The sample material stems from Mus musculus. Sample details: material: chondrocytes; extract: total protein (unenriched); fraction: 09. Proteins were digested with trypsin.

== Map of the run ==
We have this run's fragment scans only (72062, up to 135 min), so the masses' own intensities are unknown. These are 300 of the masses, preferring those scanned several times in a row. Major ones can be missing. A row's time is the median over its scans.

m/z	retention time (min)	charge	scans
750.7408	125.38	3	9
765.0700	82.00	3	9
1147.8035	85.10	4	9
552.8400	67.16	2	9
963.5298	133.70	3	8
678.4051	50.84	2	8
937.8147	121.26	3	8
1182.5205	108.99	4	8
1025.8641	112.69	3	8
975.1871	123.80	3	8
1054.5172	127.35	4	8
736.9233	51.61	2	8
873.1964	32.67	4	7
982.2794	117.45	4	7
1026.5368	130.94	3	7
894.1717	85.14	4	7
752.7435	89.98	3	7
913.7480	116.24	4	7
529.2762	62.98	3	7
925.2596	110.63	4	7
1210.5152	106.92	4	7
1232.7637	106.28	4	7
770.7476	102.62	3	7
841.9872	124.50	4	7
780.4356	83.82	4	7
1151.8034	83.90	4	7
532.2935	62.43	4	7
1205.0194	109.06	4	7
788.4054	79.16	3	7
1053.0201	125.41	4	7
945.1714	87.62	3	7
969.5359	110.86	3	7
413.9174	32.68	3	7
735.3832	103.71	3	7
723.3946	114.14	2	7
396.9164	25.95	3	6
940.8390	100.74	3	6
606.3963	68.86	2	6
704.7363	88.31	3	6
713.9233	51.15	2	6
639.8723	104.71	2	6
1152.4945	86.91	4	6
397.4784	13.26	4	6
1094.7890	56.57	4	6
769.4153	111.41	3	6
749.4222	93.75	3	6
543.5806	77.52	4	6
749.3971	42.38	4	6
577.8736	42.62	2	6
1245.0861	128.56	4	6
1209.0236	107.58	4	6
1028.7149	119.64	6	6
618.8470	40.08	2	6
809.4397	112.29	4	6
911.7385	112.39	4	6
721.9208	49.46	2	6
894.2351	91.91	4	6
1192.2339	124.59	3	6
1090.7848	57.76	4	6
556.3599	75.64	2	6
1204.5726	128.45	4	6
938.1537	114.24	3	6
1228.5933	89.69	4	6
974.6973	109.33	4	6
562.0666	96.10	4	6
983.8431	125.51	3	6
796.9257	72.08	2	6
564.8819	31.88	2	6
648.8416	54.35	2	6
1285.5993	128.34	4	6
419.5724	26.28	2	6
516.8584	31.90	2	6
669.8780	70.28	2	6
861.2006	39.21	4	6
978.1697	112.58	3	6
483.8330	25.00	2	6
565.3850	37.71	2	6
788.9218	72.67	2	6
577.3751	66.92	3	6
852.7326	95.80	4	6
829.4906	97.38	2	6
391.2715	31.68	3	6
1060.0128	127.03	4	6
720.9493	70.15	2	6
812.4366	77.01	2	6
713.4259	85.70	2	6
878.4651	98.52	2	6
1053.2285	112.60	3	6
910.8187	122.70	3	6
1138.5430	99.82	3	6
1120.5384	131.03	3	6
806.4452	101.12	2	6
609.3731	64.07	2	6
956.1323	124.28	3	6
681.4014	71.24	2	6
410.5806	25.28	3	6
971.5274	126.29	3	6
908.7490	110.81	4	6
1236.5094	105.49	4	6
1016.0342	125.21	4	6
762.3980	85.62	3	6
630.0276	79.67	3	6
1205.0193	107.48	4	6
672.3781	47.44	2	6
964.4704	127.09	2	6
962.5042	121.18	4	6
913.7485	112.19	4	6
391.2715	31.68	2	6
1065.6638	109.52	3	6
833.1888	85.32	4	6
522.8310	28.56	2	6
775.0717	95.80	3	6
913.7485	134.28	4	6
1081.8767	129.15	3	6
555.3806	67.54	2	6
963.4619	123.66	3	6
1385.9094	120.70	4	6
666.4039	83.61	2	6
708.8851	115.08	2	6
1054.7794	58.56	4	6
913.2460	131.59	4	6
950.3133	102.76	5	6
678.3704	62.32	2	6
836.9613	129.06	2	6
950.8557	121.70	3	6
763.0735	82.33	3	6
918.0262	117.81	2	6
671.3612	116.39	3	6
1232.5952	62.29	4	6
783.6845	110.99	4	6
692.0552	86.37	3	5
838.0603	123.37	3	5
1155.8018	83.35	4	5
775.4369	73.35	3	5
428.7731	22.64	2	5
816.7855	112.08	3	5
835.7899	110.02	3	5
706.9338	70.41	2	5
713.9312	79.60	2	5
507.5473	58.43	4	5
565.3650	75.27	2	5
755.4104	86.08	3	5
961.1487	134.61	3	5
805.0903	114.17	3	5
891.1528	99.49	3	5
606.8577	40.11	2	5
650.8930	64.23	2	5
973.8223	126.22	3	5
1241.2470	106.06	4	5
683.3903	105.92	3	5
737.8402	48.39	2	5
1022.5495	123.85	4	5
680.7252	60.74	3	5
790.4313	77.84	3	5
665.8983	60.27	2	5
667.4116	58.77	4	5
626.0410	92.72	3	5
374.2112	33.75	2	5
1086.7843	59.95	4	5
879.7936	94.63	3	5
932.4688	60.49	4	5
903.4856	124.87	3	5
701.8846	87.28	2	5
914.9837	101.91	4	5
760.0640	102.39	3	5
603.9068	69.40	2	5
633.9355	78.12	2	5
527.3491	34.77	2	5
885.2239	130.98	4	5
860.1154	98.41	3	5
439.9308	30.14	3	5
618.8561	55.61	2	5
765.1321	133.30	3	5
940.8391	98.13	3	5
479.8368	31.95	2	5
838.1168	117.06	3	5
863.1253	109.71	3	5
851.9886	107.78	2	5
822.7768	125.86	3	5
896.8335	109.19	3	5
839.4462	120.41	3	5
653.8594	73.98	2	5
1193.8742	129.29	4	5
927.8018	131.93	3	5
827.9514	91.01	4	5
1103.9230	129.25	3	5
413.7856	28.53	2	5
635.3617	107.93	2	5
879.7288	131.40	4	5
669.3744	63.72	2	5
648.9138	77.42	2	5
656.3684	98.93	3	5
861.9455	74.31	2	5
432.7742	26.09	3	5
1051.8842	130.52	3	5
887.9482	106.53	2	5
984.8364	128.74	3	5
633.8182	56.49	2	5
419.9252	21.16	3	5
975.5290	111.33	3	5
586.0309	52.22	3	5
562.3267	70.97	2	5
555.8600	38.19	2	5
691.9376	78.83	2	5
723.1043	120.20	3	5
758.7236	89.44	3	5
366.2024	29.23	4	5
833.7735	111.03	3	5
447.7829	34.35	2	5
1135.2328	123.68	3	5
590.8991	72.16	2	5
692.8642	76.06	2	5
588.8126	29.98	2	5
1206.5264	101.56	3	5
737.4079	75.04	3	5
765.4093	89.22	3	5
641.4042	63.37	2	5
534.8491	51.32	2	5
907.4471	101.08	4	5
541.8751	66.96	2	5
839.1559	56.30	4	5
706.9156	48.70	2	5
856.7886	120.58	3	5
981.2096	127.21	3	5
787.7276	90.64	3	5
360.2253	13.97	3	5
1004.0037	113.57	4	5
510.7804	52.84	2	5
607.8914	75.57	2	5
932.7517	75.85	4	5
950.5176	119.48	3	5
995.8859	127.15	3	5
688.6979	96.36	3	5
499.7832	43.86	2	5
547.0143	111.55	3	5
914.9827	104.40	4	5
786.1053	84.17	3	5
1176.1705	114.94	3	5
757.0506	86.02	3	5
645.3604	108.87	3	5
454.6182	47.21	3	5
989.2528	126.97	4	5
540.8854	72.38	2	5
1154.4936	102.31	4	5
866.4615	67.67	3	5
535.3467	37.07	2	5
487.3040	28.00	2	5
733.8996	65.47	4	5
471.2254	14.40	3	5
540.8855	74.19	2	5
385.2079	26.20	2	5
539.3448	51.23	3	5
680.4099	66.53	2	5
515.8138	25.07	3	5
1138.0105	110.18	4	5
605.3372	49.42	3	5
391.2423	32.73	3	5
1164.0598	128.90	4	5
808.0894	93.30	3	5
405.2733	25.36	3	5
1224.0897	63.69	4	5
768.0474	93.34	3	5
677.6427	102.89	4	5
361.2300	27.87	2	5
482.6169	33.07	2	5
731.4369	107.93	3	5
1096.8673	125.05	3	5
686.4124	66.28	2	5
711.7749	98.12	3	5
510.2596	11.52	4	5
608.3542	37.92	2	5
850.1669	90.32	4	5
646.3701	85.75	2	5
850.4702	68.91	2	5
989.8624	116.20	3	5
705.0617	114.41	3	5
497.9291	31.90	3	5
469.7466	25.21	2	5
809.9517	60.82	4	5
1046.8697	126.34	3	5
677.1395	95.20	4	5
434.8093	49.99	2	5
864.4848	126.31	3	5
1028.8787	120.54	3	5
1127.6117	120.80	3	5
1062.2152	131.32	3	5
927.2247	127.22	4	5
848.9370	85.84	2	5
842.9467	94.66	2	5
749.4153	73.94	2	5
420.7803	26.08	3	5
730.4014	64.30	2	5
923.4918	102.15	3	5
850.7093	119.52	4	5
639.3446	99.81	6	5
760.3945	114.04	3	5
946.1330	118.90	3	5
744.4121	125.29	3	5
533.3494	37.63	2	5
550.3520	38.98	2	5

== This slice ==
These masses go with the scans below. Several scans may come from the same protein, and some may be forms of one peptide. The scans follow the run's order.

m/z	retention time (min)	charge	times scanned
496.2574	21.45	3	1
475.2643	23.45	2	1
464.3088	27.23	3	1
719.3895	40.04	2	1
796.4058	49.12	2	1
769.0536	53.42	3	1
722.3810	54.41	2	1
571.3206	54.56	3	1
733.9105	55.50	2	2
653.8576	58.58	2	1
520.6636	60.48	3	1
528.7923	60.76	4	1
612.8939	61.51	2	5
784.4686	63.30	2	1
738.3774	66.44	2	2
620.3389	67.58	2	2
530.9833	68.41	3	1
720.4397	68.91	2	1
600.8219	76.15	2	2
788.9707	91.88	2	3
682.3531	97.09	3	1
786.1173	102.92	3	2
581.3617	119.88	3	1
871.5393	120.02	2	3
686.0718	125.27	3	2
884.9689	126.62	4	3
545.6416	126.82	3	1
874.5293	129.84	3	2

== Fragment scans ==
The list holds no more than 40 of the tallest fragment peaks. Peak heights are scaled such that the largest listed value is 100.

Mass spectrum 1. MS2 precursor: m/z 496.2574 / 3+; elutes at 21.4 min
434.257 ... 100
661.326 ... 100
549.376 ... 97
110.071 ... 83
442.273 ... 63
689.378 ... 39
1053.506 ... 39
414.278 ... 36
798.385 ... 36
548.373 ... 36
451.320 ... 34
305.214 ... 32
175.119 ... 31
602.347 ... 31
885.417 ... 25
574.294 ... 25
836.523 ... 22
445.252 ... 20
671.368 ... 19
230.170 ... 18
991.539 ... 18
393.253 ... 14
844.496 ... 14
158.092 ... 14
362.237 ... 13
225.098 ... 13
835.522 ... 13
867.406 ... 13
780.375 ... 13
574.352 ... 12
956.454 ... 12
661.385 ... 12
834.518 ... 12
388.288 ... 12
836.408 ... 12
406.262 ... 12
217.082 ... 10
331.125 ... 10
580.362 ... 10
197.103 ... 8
Fragment assignments:
imm. H: 110.07
y1-NH3: 158.09
y1: 175.12
int(SH-CO): 197.10
int(SE): 217.08
int(SH): 225.10
intact tag: 305.21
int(SEN): 331.13
a1: 406.26
b1: 434.26
y4: 445.25
y5: 574.29
a3: 574.35
b3: 602.35
y6: 661.33
a4: 661.39
b4-H2O: 671.37
b4: 689.38
y7-H2O: 780.38
y7: 798.39
y8-H2O: 867.41
y8: 885.42
y9: 956.45
y10: 1053.51
Putative peptide: [TMTpro]-EPASHSENVGR (0.99)

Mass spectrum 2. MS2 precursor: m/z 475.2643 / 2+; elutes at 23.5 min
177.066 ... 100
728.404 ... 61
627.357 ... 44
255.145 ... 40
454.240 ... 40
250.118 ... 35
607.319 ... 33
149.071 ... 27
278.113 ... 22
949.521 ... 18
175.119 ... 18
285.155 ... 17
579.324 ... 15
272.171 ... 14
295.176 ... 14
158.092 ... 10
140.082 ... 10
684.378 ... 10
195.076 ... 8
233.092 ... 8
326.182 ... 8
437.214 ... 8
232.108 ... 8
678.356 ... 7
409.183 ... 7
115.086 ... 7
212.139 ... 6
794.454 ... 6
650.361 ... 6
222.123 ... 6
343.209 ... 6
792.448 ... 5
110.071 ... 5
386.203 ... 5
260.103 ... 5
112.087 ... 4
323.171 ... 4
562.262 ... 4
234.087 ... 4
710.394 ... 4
Fragment assignments:
imm. R-NH3: 112.09
y1-NH3: 158.09
y1: 175.12
y2-NH3: 255.15
y2: 272.17
a6: 650.36
b6: 678.36
precursor: 949.52
Putative peptide: TATRTFPR (0.45)

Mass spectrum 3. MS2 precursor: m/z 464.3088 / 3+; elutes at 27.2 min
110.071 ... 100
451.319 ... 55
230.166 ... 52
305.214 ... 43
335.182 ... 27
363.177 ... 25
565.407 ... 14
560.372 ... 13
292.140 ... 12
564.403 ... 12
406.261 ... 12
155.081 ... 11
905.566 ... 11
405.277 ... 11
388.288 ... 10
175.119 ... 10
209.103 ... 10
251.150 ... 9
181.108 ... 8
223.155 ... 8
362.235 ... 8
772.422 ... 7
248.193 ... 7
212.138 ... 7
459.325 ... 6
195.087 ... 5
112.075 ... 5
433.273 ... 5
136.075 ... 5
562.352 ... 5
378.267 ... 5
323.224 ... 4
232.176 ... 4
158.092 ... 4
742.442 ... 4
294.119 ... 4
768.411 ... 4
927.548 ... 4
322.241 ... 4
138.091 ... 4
Fragment assignments: no assignments
Putative peptide: no reliable match

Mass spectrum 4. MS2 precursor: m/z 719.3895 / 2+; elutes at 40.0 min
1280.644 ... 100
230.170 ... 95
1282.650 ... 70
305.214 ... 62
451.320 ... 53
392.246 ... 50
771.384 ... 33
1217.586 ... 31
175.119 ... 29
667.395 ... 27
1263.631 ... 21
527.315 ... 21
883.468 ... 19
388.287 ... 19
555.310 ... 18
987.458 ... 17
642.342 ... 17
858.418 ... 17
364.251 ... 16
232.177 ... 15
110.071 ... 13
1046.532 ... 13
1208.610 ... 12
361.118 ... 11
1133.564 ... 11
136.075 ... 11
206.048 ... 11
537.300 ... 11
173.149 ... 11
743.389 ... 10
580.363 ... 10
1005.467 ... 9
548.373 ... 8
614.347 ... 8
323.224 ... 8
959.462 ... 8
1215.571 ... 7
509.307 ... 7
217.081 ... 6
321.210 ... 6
Fragment assignments:
imm. Y: 136.08
intact tag: 305.21
a1: 364.25
b1: 392.25
y1: 451.32
a2: 527.32
b2-H2O: 537.30
b2: 555.31
y2: 580.36
a3: 614.35
b3: 642.34
y3: 667.40
a4: 743.39
b4: 771.38
b5: 858.42
y5: 883.47
a6: 959.46
b6: 987.46
y6: 1046.53
Putative peptide: [TMTpro]-SYSESEK[TMTpro] (0.99)

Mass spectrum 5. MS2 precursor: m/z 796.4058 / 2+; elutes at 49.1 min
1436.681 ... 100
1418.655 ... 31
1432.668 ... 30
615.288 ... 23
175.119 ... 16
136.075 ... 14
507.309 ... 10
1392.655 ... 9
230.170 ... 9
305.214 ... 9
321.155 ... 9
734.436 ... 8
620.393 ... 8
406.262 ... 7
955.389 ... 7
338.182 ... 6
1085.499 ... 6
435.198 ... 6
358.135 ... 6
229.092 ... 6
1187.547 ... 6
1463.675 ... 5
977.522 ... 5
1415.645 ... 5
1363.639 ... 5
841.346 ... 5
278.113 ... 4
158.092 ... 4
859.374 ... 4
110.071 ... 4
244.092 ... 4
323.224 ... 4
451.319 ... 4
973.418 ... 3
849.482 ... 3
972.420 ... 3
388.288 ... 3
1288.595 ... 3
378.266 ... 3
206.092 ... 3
Fragment assignments:
imm. Y: 136.08
y1-NH3: 158.09
y1: 175.12
intact tag: 305.21
y2-NH3: 321.16
y2: 338.18
int(NNE): 358.14
a1: 378.27
b1: 406.26
y3-NH3: 435.20
b2: 507.31
y4: 615.29
b3: 620.39
b4: 734.44
y6-NH3: 841.35
y7-NH3: 955.39
y7: 972.42
y7 M+1: 973.42
b6: 977.52
y8: 1085.50
Putative peptide: [TMTpro]-TTINNEYNYR (0.99)

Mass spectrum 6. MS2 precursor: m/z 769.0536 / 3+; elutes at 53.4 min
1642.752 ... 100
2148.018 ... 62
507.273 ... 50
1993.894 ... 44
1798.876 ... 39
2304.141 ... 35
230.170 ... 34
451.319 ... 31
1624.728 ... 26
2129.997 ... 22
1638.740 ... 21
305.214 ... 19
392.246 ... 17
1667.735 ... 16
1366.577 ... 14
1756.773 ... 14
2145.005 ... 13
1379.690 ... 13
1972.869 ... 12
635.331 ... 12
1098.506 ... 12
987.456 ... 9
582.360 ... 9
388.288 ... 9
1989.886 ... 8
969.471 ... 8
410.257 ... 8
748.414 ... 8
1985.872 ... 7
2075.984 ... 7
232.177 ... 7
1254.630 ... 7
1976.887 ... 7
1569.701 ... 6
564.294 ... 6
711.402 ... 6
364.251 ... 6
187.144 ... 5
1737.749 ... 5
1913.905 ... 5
Fragment assignments:
intact tag: 305.21
a1: 364.25
b1: 392.25
y1: 451.32
b2: 507.27
b3: 564.29
y2: 582.36
b4: 635.33
y3: 711.40
b5: 748.41
y7: 1254.63
y13: 1798.88
y14: 1913.91
Putative peptide: [TMTpro]-SN[Deamidated]GALSSEEREEEMK[TMTpro] (0.99)

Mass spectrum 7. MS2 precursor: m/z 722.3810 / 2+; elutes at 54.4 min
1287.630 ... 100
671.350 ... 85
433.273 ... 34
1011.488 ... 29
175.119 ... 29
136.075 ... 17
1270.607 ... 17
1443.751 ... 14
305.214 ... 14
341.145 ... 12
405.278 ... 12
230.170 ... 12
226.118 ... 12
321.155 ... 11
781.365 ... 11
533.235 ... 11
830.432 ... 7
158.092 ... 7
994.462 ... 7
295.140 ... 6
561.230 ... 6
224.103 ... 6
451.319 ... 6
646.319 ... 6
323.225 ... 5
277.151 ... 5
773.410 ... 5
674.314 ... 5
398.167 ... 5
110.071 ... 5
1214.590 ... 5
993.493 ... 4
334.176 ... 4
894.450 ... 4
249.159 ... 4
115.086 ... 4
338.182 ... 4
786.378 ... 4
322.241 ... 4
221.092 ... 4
Fragment assignments:
imm. Y: 136.08
y1-NH3: 158.09
y1: 175.12
int(GY): 221.09
int(PQ): 226.12
intact tag: 305.21
y2-NH3: 321.16
int(GYL): 334.18
y2: 338.18
int(PQD): 341.15
int(PQDG): 398.17
a1: 405.28
b1: 433.27
int(PQDGY): 561.23
y5: 671.35
int(PQDGYL): 674.31
b4: 773.41
y6: 786.38
b5: 830.43
b6: 993.49
y8-NH3: 994.46
y8: 1011.49
precursor: 1443.75
Putative peptide: [TMTpro]-QPQDGYLYR (0.99)

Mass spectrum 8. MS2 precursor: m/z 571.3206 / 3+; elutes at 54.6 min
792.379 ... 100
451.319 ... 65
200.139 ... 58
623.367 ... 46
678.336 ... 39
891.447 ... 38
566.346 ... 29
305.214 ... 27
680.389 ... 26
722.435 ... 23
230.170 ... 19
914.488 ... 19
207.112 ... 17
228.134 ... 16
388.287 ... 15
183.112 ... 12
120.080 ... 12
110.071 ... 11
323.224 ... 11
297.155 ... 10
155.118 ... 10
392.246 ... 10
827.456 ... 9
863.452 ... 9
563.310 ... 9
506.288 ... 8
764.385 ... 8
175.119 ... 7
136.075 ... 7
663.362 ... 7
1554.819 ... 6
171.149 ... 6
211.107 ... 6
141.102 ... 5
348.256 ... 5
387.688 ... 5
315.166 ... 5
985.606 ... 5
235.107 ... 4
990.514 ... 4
Fragment assignments:
intact tag: 305.21
b1: 392.25
y1: 451.32
b2: 506.29
b3: 563.31
y2: 566.35
y3: 623.37
b4: 678.34
y4: 722.44
a5: 764.39
b5: 792.38
a6: 863.45
b6: 891.45
b7: 990.51
Putative peptide: [TMTpro]-SNGDNVVVGDK[TMTpro] (0.99)

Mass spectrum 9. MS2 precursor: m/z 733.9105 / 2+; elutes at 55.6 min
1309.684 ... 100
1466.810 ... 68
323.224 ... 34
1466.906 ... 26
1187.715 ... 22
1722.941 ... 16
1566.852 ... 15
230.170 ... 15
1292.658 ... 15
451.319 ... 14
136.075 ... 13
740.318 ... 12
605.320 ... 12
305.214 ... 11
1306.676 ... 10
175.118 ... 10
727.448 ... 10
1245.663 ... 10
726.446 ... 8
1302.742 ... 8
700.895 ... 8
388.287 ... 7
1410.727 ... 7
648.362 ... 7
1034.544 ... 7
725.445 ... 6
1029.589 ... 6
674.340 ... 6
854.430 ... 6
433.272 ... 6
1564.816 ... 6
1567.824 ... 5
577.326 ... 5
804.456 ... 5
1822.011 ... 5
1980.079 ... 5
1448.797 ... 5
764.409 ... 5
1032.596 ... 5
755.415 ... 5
Fragment assignments:
y1: 175.12
intact tag: 305.21
b1: 433.27
b4: 764.41
y7: 804.46
y9: 1034.54
precursor: 1466.81
Putative peptide: [TMTpro]-QTETLTSNLR (0.90)

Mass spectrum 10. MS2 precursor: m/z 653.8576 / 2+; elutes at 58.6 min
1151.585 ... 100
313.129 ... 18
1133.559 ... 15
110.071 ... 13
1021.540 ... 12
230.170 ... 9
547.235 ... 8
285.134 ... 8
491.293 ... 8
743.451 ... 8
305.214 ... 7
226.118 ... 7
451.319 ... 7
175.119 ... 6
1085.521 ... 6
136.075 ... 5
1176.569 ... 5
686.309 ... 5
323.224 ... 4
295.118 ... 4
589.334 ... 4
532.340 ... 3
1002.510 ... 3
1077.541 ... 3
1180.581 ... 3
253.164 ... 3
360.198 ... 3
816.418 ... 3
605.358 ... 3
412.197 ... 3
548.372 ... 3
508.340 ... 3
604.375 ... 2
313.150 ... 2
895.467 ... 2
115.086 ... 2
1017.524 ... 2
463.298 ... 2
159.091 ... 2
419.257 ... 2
Fragment assignments:
imm. W: 159.09
intact tag: 305.21
a1: 463.30
b1: 491.29
y5: 547.24
b2: 604.38
y6-NH3: 686.31
b3-NH3: 743.45
y7: 816.42
Putative peptide: [TMTpro]-WIRPQSSE (0.90)

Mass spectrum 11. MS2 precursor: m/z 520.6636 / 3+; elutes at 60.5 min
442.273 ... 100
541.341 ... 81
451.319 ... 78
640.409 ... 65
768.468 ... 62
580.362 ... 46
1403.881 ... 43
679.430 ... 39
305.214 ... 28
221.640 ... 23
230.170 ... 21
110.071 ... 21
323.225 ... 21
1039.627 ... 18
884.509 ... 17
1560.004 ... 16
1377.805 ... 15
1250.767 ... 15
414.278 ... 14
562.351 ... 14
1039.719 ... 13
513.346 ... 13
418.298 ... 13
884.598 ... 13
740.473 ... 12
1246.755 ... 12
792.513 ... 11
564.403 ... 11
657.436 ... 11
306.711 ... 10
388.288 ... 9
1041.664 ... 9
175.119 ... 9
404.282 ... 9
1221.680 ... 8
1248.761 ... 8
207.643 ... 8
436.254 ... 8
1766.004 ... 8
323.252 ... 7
Fragment assignments:
imm. H: 110.07
b1++: 221.64
intact tag: 305.21
a1: 414.28
b1: 442.27
y1: 451.32
a2: 513.35
b2: 541.34
y2-H2O: 562.35
y2: 580.36
b3: 640.41
y3: 679.43
a4: 740.47
b4: 768.47
y4: 792.51
Putative peptide: [TMTpro]-HVVQIVEK[TMTpro] (0.99)

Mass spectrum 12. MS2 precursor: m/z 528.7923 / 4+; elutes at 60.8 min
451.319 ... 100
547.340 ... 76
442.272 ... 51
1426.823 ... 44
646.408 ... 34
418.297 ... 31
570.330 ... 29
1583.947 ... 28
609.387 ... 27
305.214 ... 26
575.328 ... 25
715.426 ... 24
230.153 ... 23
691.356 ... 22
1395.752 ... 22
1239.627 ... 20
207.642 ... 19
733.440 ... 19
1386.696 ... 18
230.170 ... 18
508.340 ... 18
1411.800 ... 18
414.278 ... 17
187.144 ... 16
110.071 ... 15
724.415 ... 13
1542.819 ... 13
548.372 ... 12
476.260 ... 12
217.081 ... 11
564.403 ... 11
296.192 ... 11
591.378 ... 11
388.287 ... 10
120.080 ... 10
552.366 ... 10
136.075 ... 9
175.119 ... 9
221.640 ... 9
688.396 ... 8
Fragment assignments:
imm. H: 110.07
imm. F: 120.08
y1: 175.12
b1++: 221.64
intact tag: 305.21
a1: 414.28
b1: 442.27
y4: 476.26
b2: 570.33
y5: 575.33
y10: 1395.75
y11: 1542.82
Putative peptide: [TMTpro]-HQFGTDK[TMTpro]DVFGPR (0.99)

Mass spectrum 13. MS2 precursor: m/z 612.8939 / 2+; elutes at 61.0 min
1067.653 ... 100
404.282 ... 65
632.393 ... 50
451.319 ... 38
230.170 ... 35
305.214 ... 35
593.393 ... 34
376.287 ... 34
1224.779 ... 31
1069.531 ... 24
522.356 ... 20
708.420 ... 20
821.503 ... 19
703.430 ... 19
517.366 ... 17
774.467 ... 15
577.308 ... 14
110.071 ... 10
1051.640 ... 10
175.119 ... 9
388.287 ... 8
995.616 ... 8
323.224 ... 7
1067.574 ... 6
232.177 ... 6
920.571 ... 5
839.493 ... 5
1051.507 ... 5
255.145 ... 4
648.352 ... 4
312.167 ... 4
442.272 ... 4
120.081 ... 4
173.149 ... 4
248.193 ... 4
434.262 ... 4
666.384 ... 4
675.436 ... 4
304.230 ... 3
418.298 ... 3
Fragment assignments: no assignments
Putative peptide: unidentified

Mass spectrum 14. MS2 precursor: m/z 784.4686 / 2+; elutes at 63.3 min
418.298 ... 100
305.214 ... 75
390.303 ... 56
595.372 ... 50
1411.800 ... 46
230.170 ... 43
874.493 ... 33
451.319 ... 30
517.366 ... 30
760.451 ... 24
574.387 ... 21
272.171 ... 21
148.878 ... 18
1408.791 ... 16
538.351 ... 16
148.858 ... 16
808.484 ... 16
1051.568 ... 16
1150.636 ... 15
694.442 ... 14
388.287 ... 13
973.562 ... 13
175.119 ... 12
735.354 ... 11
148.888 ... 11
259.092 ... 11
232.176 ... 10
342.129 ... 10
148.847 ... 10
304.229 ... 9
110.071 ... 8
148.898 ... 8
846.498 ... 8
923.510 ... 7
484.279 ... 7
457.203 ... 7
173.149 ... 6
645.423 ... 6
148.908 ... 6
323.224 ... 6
Fragment assignments:
intact tag: 305.21
a1: 390.30
b1: 418.30
y1: 451.32
b2: 517.37
y2: 538.35
b3: 574.39
y3: 595.37
b4: 645.42
y4: 694.44
b5: 760.45
y5: 808.48
a6: 846.50
b6: 874.49
y6: 923.51
b7: 973.56
y8: 1051.57
y9: 1150.64
Putative peptide: [TMTpro]-IVGADNVGSK[TMTpro] (0.99)

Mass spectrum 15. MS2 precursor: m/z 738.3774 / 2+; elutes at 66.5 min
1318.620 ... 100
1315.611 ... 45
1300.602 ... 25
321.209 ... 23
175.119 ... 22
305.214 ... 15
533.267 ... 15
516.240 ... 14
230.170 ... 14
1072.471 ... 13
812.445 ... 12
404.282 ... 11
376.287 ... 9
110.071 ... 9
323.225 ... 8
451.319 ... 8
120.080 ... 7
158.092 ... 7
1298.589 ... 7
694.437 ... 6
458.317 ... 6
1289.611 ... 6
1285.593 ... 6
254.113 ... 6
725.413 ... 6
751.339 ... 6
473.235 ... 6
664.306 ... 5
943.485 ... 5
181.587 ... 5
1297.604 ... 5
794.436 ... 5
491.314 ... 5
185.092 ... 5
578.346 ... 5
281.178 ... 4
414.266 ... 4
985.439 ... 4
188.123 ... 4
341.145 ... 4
Fragment assignments:
imm. F: 120.08
y1-NH3: 158.09
y1: 175.12
intact tag: 305.21
a1: 376.29
b1: 404.28
b2: 491.31
y5-NH3: 516.24
y5: 533.27
b3: 578.35
y6: 664.31
b4: 725.41
y7: 751.34
b5-H2O: 794.44
b5: 812.45
b6: 943.49
y9: 985.44
y10: 1072.47
Putative peptide: [TMTpro]-VSSFSMPSSSR (0.99)

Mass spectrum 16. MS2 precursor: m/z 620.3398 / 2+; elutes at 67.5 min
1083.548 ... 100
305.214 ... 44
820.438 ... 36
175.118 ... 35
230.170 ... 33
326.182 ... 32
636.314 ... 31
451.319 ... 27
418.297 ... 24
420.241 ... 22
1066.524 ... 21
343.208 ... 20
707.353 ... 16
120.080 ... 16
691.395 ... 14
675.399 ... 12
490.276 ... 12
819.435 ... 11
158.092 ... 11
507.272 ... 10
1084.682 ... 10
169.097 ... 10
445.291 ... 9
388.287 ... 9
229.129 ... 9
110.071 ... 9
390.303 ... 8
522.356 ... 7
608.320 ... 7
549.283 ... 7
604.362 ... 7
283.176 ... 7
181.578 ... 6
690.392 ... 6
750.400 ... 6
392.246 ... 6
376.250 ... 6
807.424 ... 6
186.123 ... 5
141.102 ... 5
Fragment assignments:
imm. F: 120.08
y1-NH3: 158.09
y1: 175.12
y2-NH3: 229.13
intact tag: 305.21
y3-NH3: 326.18
y3: 343.21
a1: 392.25
b1: 420.24
y4: 490.28
b2: 549.28
a3: 608.32
b3: 636.31
y6: 690.39
y6 M+1: 691.40
y7: 819.44
y7 M+1: 820.44
Putative peptide: [TMTpro]-DESLFPAR isolated at M+1 (0.99)

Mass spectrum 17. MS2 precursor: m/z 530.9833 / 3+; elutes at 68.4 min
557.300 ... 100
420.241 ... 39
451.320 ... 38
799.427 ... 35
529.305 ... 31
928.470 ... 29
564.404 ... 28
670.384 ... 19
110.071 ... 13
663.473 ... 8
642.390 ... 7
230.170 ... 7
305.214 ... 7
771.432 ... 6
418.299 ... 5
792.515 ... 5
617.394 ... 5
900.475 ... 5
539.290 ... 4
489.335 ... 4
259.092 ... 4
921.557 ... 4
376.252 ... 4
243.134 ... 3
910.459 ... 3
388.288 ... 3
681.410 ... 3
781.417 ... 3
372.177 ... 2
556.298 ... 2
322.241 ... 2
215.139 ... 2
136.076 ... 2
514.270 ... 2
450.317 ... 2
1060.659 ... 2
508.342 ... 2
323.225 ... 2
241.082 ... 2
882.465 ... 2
Fragment assignments:
imm. H: 110.07
int(LE-CO): 215.14
int(EE-H2O): 241.08
int(LE): 243.13
int(EE): 259.09
intact tag: 305.21
int(LEE): 372.18
b1: 420.24
y1: 451.32
b6++: 514.27
a2: 529.31
b2-H2O: 539.29
b2: 557.30
y2: 564.40
a3: 642.39
y3: 663.47
b3: 670.38
a4: 771.43
b4-H2O: 781.42
y4: 792.52
b4: 799.43
a5: 900.48
b5-H2O: 910.46
y5: 921.56
b5: 928.47
Putative peptide: [TMTpro]-DHLEEVLK[TMTpro] (0.99)

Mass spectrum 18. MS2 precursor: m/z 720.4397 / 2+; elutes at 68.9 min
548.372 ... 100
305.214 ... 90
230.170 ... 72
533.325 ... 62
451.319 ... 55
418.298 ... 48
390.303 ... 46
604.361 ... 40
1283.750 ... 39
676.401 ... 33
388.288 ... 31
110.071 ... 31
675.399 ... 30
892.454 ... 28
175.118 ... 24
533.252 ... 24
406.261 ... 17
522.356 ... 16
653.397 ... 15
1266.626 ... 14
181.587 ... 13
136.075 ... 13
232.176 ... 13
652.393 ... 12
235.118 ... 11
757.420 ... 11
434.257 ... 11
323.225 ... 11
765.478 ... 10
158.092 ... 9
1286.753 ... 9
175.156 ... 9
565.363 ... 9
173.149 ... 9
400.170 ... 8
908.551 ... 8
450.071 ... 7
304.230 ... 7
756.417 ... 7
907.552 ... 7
Fragment assignments:
intact tag: 305.21
a1: 390.30
b1: 418.30
y1: 451.32
b2: 533.33
y2: 565.36
b3: 604.36
y3: 652.39
b4: 675.40
y4: 765.48
y6: 907.55
y6 M+1: 908.55
Putative peptide: [TMTpro]-IDAAISNK[TMTpro] (0.99)

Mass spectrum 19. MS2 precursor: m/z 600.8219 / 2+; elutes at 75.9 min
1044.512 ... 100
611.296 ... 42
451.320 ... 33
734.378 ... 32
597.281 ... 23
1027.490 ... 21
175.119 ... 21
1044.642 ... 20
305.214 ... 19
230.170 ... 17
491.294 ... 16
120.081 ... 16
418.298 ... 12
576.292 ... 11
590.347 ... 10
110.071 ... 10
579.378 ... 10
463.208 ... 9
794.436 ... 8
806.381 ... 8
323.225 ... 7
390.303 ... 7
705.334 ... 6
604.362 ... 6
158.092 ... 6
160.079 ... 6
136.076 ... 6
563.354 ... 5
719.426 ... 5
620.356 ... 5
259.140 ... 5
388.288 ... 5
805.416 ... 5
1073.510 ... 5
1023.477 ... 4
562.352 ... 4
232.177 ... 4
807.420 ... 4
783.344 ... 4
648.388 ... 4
Fragment assignments:
imm. F: 120.08
y1-NH3: 158.09
y1: 175.12
y2-NH3: 259.14
intact tag: 305.21
a1: 390.30
b1: 418.30
a3: 562.35
b3: 590.35
y5: 611.30
y7: 783.34
b5: 794.44
Putative peptide: [TMTpro]-IGDFGMTR (0.95)

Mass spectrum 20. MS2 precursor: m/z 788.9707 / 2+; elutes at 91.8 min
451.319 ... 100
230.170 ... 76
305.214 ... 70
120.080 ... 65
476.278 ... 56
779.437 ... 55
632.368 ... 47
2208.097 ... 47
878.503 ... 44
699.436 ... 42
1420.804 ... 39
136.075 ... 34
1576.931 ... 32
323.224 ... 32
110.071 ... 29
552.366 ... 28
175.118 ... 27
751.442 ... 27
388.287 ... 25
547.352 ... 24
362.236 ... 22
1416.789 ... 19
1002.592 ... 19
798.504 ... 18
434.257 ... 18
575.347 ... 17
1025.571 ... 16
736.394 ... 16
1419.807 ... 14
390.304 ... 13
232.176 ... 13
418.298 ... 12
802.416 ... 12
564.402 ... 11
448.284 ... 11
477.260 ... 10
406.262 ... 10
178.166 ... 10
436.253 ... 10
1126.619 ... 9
Fragment assignments:
imm. F: 120.08
intact tag: 305.21
b1: 362.24
a2: 448.28
y1: 451.32
b2: 476.28
a3: 547.35
y2: 552.37
b3: 575.35
b4: 632.37
y3: 699.44
a5: 751.44
b5: 779.44
y4: 798.50
b6: 878.50
y6: 1002.59
b7: 1025.57
b8: 1126.62
precursor: 1576.93
Putative peptide: [TMTpro]-GNVGFVFTK[TMTpro] (0.99)

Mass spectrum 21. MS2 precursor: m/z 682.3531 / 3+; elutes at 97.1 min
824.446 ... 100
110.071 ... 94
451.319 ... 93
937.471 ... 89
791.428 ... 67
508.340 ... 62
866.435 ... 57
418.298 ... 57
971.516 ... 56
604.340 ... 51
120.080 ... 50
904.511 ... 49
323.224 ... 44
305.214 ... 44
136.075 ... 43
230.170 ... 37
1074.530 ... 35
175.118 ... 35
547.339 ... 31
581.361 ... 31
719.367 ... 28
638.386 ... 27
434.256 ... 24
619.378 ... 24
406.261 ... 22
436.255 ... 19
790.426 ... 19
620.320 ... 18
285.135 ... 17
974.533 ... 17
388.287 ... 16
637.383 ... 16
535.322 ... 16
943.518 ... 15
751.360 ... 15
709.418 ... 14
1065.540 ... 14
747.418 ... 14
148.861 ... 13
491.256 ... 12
Fragment assignments:
imm. H: 110.07
imm. F: 120.08
imm. Y: 136.08
y1: 175.12
int(FH): 285.14
intact tag: 305.21
b1: 418.30
y5: 491.26
b2: 581.36
y6: 604.34
b3: 709.42
y7: 719.37
b4: 824.45
y8: 866.44
y9: 937.47
a5: 943.52
b5: 971.52
y10: 1074.53
Putative peptide: [TMTpro]-LYQDFHAFDLSGATR (0.99)

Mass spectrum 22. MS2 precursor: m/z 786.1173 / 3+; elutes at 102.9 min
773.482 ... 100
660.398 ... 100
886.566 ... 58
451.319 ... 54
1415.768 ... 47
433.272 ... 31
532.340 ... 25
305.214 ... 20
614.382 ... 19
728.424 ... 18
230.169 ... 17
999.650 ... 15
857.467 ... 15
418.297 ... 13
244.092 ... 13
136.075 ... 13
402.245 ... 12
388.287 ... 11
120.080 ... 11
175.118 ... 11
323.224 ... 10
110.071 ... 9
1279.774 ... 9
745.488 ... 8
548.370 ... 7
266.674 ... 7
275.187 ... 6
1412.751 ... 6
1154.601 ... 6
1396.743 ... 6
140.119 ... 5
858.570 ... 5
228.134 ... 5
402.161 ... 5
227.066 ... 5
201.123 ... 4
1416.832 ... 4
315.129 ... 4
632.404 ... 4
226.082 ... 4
Fragment assignments:
imm. Y: 136.08
int(IS): 201.12
int(VQ): 228.13
int(QD): 244.09
intact tag: 305.21
int(AQD): 315.13
int(SAQD): 402.16
b1: 433.27
y1: 451.32
b2: 532.34
y2: 614.38
a3: 632.40
b3: 660.40
y3: 728.42
a4: 745.49
b4: 773.48
y4: 857.47
a5: 858.57
b5: 886.57
b6: 999.65
Putative peptide: [TMTpro]-QVQLLISAQDVENYK[TMTpro] (0.99)

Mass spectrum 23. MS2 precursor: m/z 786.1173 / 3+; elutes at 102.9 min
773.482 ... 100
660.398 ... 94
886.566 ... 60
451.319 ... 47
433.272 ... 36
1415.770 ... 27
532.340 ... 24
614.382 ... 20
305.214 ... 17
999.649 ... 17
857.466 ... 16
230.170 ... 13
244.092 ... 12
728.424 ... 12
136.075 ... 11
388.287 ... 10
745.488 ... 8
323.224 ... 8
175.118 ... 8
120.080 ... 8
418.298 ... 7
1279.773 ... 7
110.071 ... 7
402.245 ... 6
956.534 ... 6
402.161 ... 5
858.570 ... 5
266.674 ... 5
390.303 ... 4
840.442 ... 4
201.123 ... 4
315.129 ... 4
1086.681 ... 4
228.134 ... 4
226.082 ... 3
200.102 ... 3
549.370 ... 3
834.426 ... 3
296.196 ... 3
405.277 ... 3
The same precursor as scan 22 and at about the same time. Shared peaks include that scan's b3, b4, b5, b6, y1, y2, y3 and y4.
Fragment assignments:
imm. Y: 136.08
int(AQ): 200.10
int(IS): 201.12
int(VQ): 228.13
int(QD): 244.09
intact tag: 305.21
int(AQD): 315.13
int(SAQD): 402.16
a1: 405.28
b1: 433.27
y1: 451.32
b2: 532.34
y2: 614.38
b3: 660.40
y3: 728.42
a4: 745.49
b4: 773.48
y4-NH3: 840.44
y4: 857.47
a5: 858.57
b5: 886.57
y5: 956.53
b6: 999.65
b7: 1086.68
Putative peptide: [TMTpro]-QVQLLISAQDVENYK[TMTpro] (0.99)

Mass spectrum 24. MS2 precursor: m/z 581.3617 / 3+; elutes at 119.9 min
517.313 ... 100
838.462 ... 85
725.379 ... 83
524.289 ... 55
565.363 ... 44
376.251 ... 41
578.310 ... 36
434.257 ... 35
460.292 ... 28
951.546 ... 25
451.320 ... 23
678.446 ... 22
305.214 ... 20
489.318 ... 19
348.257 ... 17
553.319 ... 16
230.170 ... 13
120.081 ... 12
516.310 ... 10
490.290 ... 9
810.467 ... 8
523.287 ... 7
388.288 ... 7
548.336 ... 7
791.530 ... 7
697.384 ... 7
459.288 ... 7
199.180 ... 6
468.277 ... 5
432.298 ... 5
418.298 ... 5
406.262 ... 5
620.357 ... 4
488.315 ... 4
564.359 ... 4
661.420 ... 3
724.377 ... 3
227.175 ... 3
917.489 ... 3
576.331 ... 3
Fragment assignments:
imm. F: 120.08
int(LL-CO): 199.18
int(LL): 227.18
intact tag: 305.21
a1: 348.26
b1: 376.25
y1: 451.32
y2-NH3: 548.34
y2: 565.36
b3: 578.31
y3-NH3: 661.42
y3: 678.45
a4: 697.38
b4: 725.38
y4: 791.53
a5: 810.47
b5: 838.46
b6: 951.55
Putative peptide: [TMTpro]-ASDFLLLLNK[TMTpro] (0.99)

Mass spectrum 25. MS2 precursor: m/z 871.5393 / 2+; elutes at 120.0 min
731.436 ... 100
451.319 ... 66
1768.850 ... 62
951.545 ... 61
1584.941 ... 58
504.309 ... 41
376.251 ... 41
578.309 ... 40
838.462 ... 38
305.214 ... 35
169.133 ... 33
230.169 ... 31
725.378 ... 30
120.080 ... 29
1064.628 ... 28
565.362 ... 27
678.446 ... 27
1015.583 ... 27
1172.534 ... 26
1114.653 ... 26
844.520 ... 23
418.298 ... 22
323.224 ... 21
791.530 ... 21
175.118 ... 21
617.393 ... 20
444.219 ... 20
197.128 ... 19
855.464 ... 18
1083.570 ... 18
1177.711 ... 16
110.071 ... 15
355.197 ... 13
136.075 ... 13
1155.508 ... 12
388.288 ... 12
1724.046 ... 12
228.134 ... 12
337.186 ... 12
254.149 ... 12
Same neutral mass as scan 24, at another charge and at about the same time. Recurring here: that scan's b3, b4, b5, b6, y1, y2, y3 and y4.
Fragment assignments:
imm. F: 120.08
intact tag: 305.21
b1: 376.25
y1: 451.32
y2: 565.36
b3: 578.31
y3: 678.45
b4: 725.38
y4: 791.53
b5: 838.46
b6: 951.55
b7: 1064.63
b8: 1177.71
Putative peptide: [TMTpro]-ASDFLLLLNK[TMTpro] (0.99)

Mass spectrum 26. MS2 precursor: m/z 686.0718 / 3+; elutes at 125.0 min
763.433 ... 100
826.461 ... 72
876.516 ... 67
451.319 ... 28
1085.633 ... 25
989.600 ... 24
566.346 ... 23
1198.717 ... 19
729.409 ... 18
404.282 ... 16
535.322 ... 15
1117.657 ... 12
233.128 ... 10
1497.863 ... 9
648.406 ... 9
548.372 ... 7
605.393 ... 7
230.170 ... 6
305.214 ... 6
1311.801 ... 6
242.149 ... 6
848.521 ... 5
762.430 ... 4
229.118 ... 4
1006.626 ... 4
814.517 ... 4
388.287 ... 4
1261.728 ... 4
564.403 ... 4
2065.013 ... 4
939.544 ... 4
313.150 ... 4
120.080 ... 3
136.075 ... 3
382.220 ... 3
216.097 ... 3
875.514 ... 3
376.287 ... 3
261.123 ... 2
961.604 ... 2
Fragment assignments:
imm. Y: 136.08
int(LD): 229.12
int(PY-CO): 233.13
int(LQ): 242.15
int(PY): 261.12
intact tag: 305.21
a1: 376.29
b1: 404.28
y1: 451.32
b2: 535.32
y2: 566.35
b3: 648.41
y3: 729.41
b4: 763.43
y4: 826.46
a5: 848.52
b5: 876.52
y5: 939.54
a6: 961.60
b6: 989.60
b7: 1117.66
Putative peptide: [TMTpro]-VMLDLLQIPYDK[TMTpro] (0.99)

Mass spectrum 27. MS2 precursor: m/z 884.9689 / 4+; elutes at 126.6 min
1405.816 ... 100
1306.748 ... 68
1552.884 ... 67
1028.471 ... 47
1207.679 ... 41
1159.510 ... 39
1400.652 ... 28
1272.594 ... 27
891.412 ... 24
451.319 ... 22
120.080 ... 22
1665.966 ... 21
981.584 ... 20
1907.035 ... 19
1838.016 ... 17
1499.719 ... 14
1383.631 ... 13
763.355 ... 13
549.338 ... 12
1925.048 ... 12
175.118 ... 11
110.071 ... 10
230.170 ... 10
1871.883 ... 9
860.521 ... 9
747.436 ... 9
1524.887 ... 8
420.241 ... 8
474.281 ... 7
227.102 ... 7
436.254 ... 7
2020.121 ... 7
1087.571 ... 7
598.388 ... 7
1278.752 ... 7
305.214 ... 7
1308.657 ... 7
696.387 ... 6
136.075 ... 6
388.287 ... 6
Fragment assignments:
imm. H: 110.07
imm. F: 120.08
y1: 175.12
int(EP): 227.10
intact tag: 305.21
b1: 420.24
y3: 474.28
y5: 763.36
y6: 891.41
b3: 981.58
y7: 1028.47
y8: 1159.51
b5: 1207.68
y9: 1272.59
a6: 1278.75
b6: 1306.75
y10-NH3: 1383.63
y10: 1400.65
b7: 1405.82
y11: 1499.72
a8: 1524.89
b8: 1552.88
b9: 1665.97
b11: 1838.02
y15: 1871.88
b12-H2O: 1907.04
b12: 1925.05
b13-H2O: 2020.12
Putative peptide: [TMTpro]-DK[TMTpro]EPEVVFIGDSLVQLMHQC[Carbamidomethyl]EIWR (0.99)

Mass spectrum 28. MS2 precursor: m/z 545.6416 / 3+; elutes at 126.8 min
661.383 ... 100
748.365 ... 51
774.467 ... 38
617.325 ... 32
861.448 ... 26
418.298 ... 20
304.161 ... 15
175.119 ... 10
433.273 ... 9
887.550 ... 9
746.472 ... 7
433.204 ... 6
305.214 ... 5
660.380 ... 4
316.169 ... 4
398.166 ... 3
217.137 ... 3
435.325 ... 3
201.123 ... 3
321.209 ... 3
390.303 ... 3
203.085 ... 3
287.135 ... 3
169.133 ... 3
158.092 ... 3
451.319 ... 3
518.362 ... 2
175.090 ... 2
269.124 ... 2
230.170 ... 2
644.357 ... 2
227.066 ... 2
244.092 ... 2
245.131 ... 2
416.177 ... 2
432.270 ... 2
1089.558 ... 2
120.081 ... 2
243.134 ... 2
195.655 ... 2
Fragment assignments:
y1-NH3: 158.09
int(MA-CO): 175.09
y1: 175.12
int(MA): 203.09
int(IM-CO): 217.14
int(LE): 243.13
int(QD): 244.09
int(IM): 245.13
y2-NH3: 287.14
y2: 304.16
intact tag: 305.21
int(IMA): 316.17
a1: 390.30
y3-NH3: 416.18
b1: 418.30
y3: 433.20
a2: 518.36
y5: 617.33
b3-NH3: 644.36
b3: 661.38
a4: 746.47
y6: 748.37
b4: 774.47
y7: 861.45
b5: 887.55
y9: 1089.56
Putative peptide: [TMTpro]-LQDIIMALEER (0.99)

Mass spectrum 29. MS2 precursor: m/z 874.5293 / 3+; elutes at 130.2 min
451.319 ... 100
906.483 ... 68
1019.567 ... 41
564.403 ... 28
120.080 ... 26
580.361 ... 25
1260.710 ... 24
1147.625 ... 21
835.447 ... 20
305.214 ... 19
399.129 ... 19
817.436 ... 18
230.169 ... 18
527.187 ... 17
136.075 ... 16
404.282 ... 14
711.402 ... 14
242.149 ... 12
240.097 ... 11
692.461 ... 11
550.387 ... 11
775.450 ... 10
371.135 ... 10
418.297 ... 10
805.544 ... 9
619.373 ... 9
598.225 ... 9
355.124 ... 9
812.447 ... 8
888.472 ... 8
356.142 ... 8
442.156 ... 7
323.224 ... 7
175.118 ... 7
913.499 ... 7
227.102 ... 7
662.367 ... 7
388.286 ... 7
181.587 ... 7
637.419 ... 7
Fragment assignments:
int(LQ): 242.15
intact tag: 305.21
b1: 404.28
y1: 451.32
y2: 564.40
b3: 619.37
y3: 692.46
y4: 805.54
b5-H2O: 817.44
b5: 835.45
b6-H2O: 888.47
b6: 906.48
b7: 1019.57
b8: 1147.63
b9: 1260.71
Putative peptide: [TMTpro]-VSQSEALQILTAASILQIK[TMTpro] (0.99)

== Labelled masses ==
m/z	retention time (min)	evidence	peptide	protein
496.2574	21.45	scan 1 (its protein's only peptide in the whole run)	[TMTpro]-EPASHSENVGR	Cdca2 (rests on one peptide)
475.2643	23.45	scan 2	TATRTFPR (only a guess)	Itpr3, if the peptide is right
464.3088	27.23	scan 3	unknown	-
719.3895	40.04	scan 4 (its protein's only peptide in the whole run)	[TMTpro]-SYSESEK[TMTpro]	Cdkn2aipnl (rests on one peptide)
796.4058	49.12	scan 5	[TMTpro]-TTINNEYNYR	Igf1r
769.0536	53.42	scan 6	[TMTpro]-SN[Deamidated]GALSSEEREEEMK[TMTpro]	Erc1
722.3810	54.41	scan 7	[TMTpro]-QPQDGYLYR	Igf1r
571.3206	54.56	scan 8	[TMTpro]-SNGDNVVVGDK[TMTpro]	Itpr3
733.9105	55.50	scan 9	[TMTpro]-QTETLTSNLR	Zbtb20
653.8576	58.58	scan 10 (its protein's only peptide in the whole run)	[TMTpro]-WIRPQSSE	Zc3h14 (rests on one peptide)
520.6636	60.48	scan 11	[TMTpro]-HVVQIVEK[TMTpro]	Scaf4
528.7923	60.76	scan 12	[TMTpro]-HQFGTDK[TMTpro]DVFGPR	Scaf4
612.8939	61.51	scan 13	unknown	-
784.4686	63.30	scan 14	[TMTpro]-IVGADNVGSK[TMTpro]	Rplp0
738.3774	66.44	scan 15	[TMTpro]-VSSFSMPSSSR	Itpr3
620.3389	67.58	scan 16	[TMTpro]-DESLFPAR isolated at M+1	Itpr3
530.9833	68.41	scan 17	[TMTpro]-DHLEEVLK[TMTpro]	Itpr3
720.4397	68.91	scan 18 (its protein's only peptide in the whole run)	[TMTpro]-IDAAISNK[TMTpro]	Mmp3 (rests on one peptide)
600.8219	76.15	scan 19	[TMTpro]-IGDFGMTR	Igf1r (or a close relative)
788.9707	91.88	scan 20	[TMTpro]-GNVGFVFTK[TMTpro]	Rplp0
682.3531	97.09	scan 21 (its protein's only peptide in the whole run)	[TMTpro]-LYQDFHAFDLSGATR	Wdr73 (rests on one peptide)
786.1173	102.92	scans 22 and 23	[TMTpro]-QVQLLISAQDVENYK[TMTpro]	Itpr3
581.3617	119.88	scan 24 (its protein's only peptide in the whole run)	[TMTpro]-ASDFLLLLNK[TMTpro]	Rp2 (rests on one peptide)
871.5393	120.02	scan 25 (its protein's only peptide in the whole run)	[TMTpro]-ASDFLLLLNK[TMTpro]	Rp2 (rests on one peptide)
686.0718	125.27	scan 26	[TMTpro]-VMLDLLQIPYDK[TMTpro]	Itpr3
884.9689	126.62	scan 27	[TMTpro]-DK[TMTpro]EPEVVFIGDSLVQLMHQC[Carbamidomethyl]EIWR	Pafah1b3
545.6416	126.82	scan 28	[TMTpro]-LQDIIMALEER	Itpr3
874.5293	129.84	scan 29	[TMTpro]-VSQSEALQILTAASILQIK[TMTpro]	Zbtb20

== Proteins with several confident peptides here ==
- Scans 5, 7 and 19: 3 peptides of Insulin-like growth factor 1 receptor (Igf1r, Q60751). These scans cover residues 195-204, 652-660 and 1153-1160 of its 1373 residues. 1 of the peptides could also come from a close relative.
- Scans 8, 15, 16, 17, 22, 23, 26 and 28: 7 peptides of Inositol 1,4,5-trisphosphate-gated calcium channel ITPR3 (Itpr3, P70227). These scans cover residues 172-182, 229-236, 1094-1108, 1205-1216, 1595-1605, 1830-1840 and 2485-2492 of its 2670 residues. Scan 2 may belong here too.
- Scans 9 and 29: 2 peptides of Zinc finger and BTB domain-containing protein 20 (Zbtb20, Q8K0L9). These scans cover residues 165-183 and 479-488 of its 741 residues.
- Scans 11 and 12: 2 peptides of SR-related and CTD-associated factor 4 (Scaf4, Q7TSH6). These scans cover residues 42-49 and 75-87 of its 1183 residues.
- Scans 14 and 20: 2 peptides of Large ribosomal subunit protein uL10 (Rplp0, P14869). These scans cover residues 29-38 and 84-92 of its 317 residues.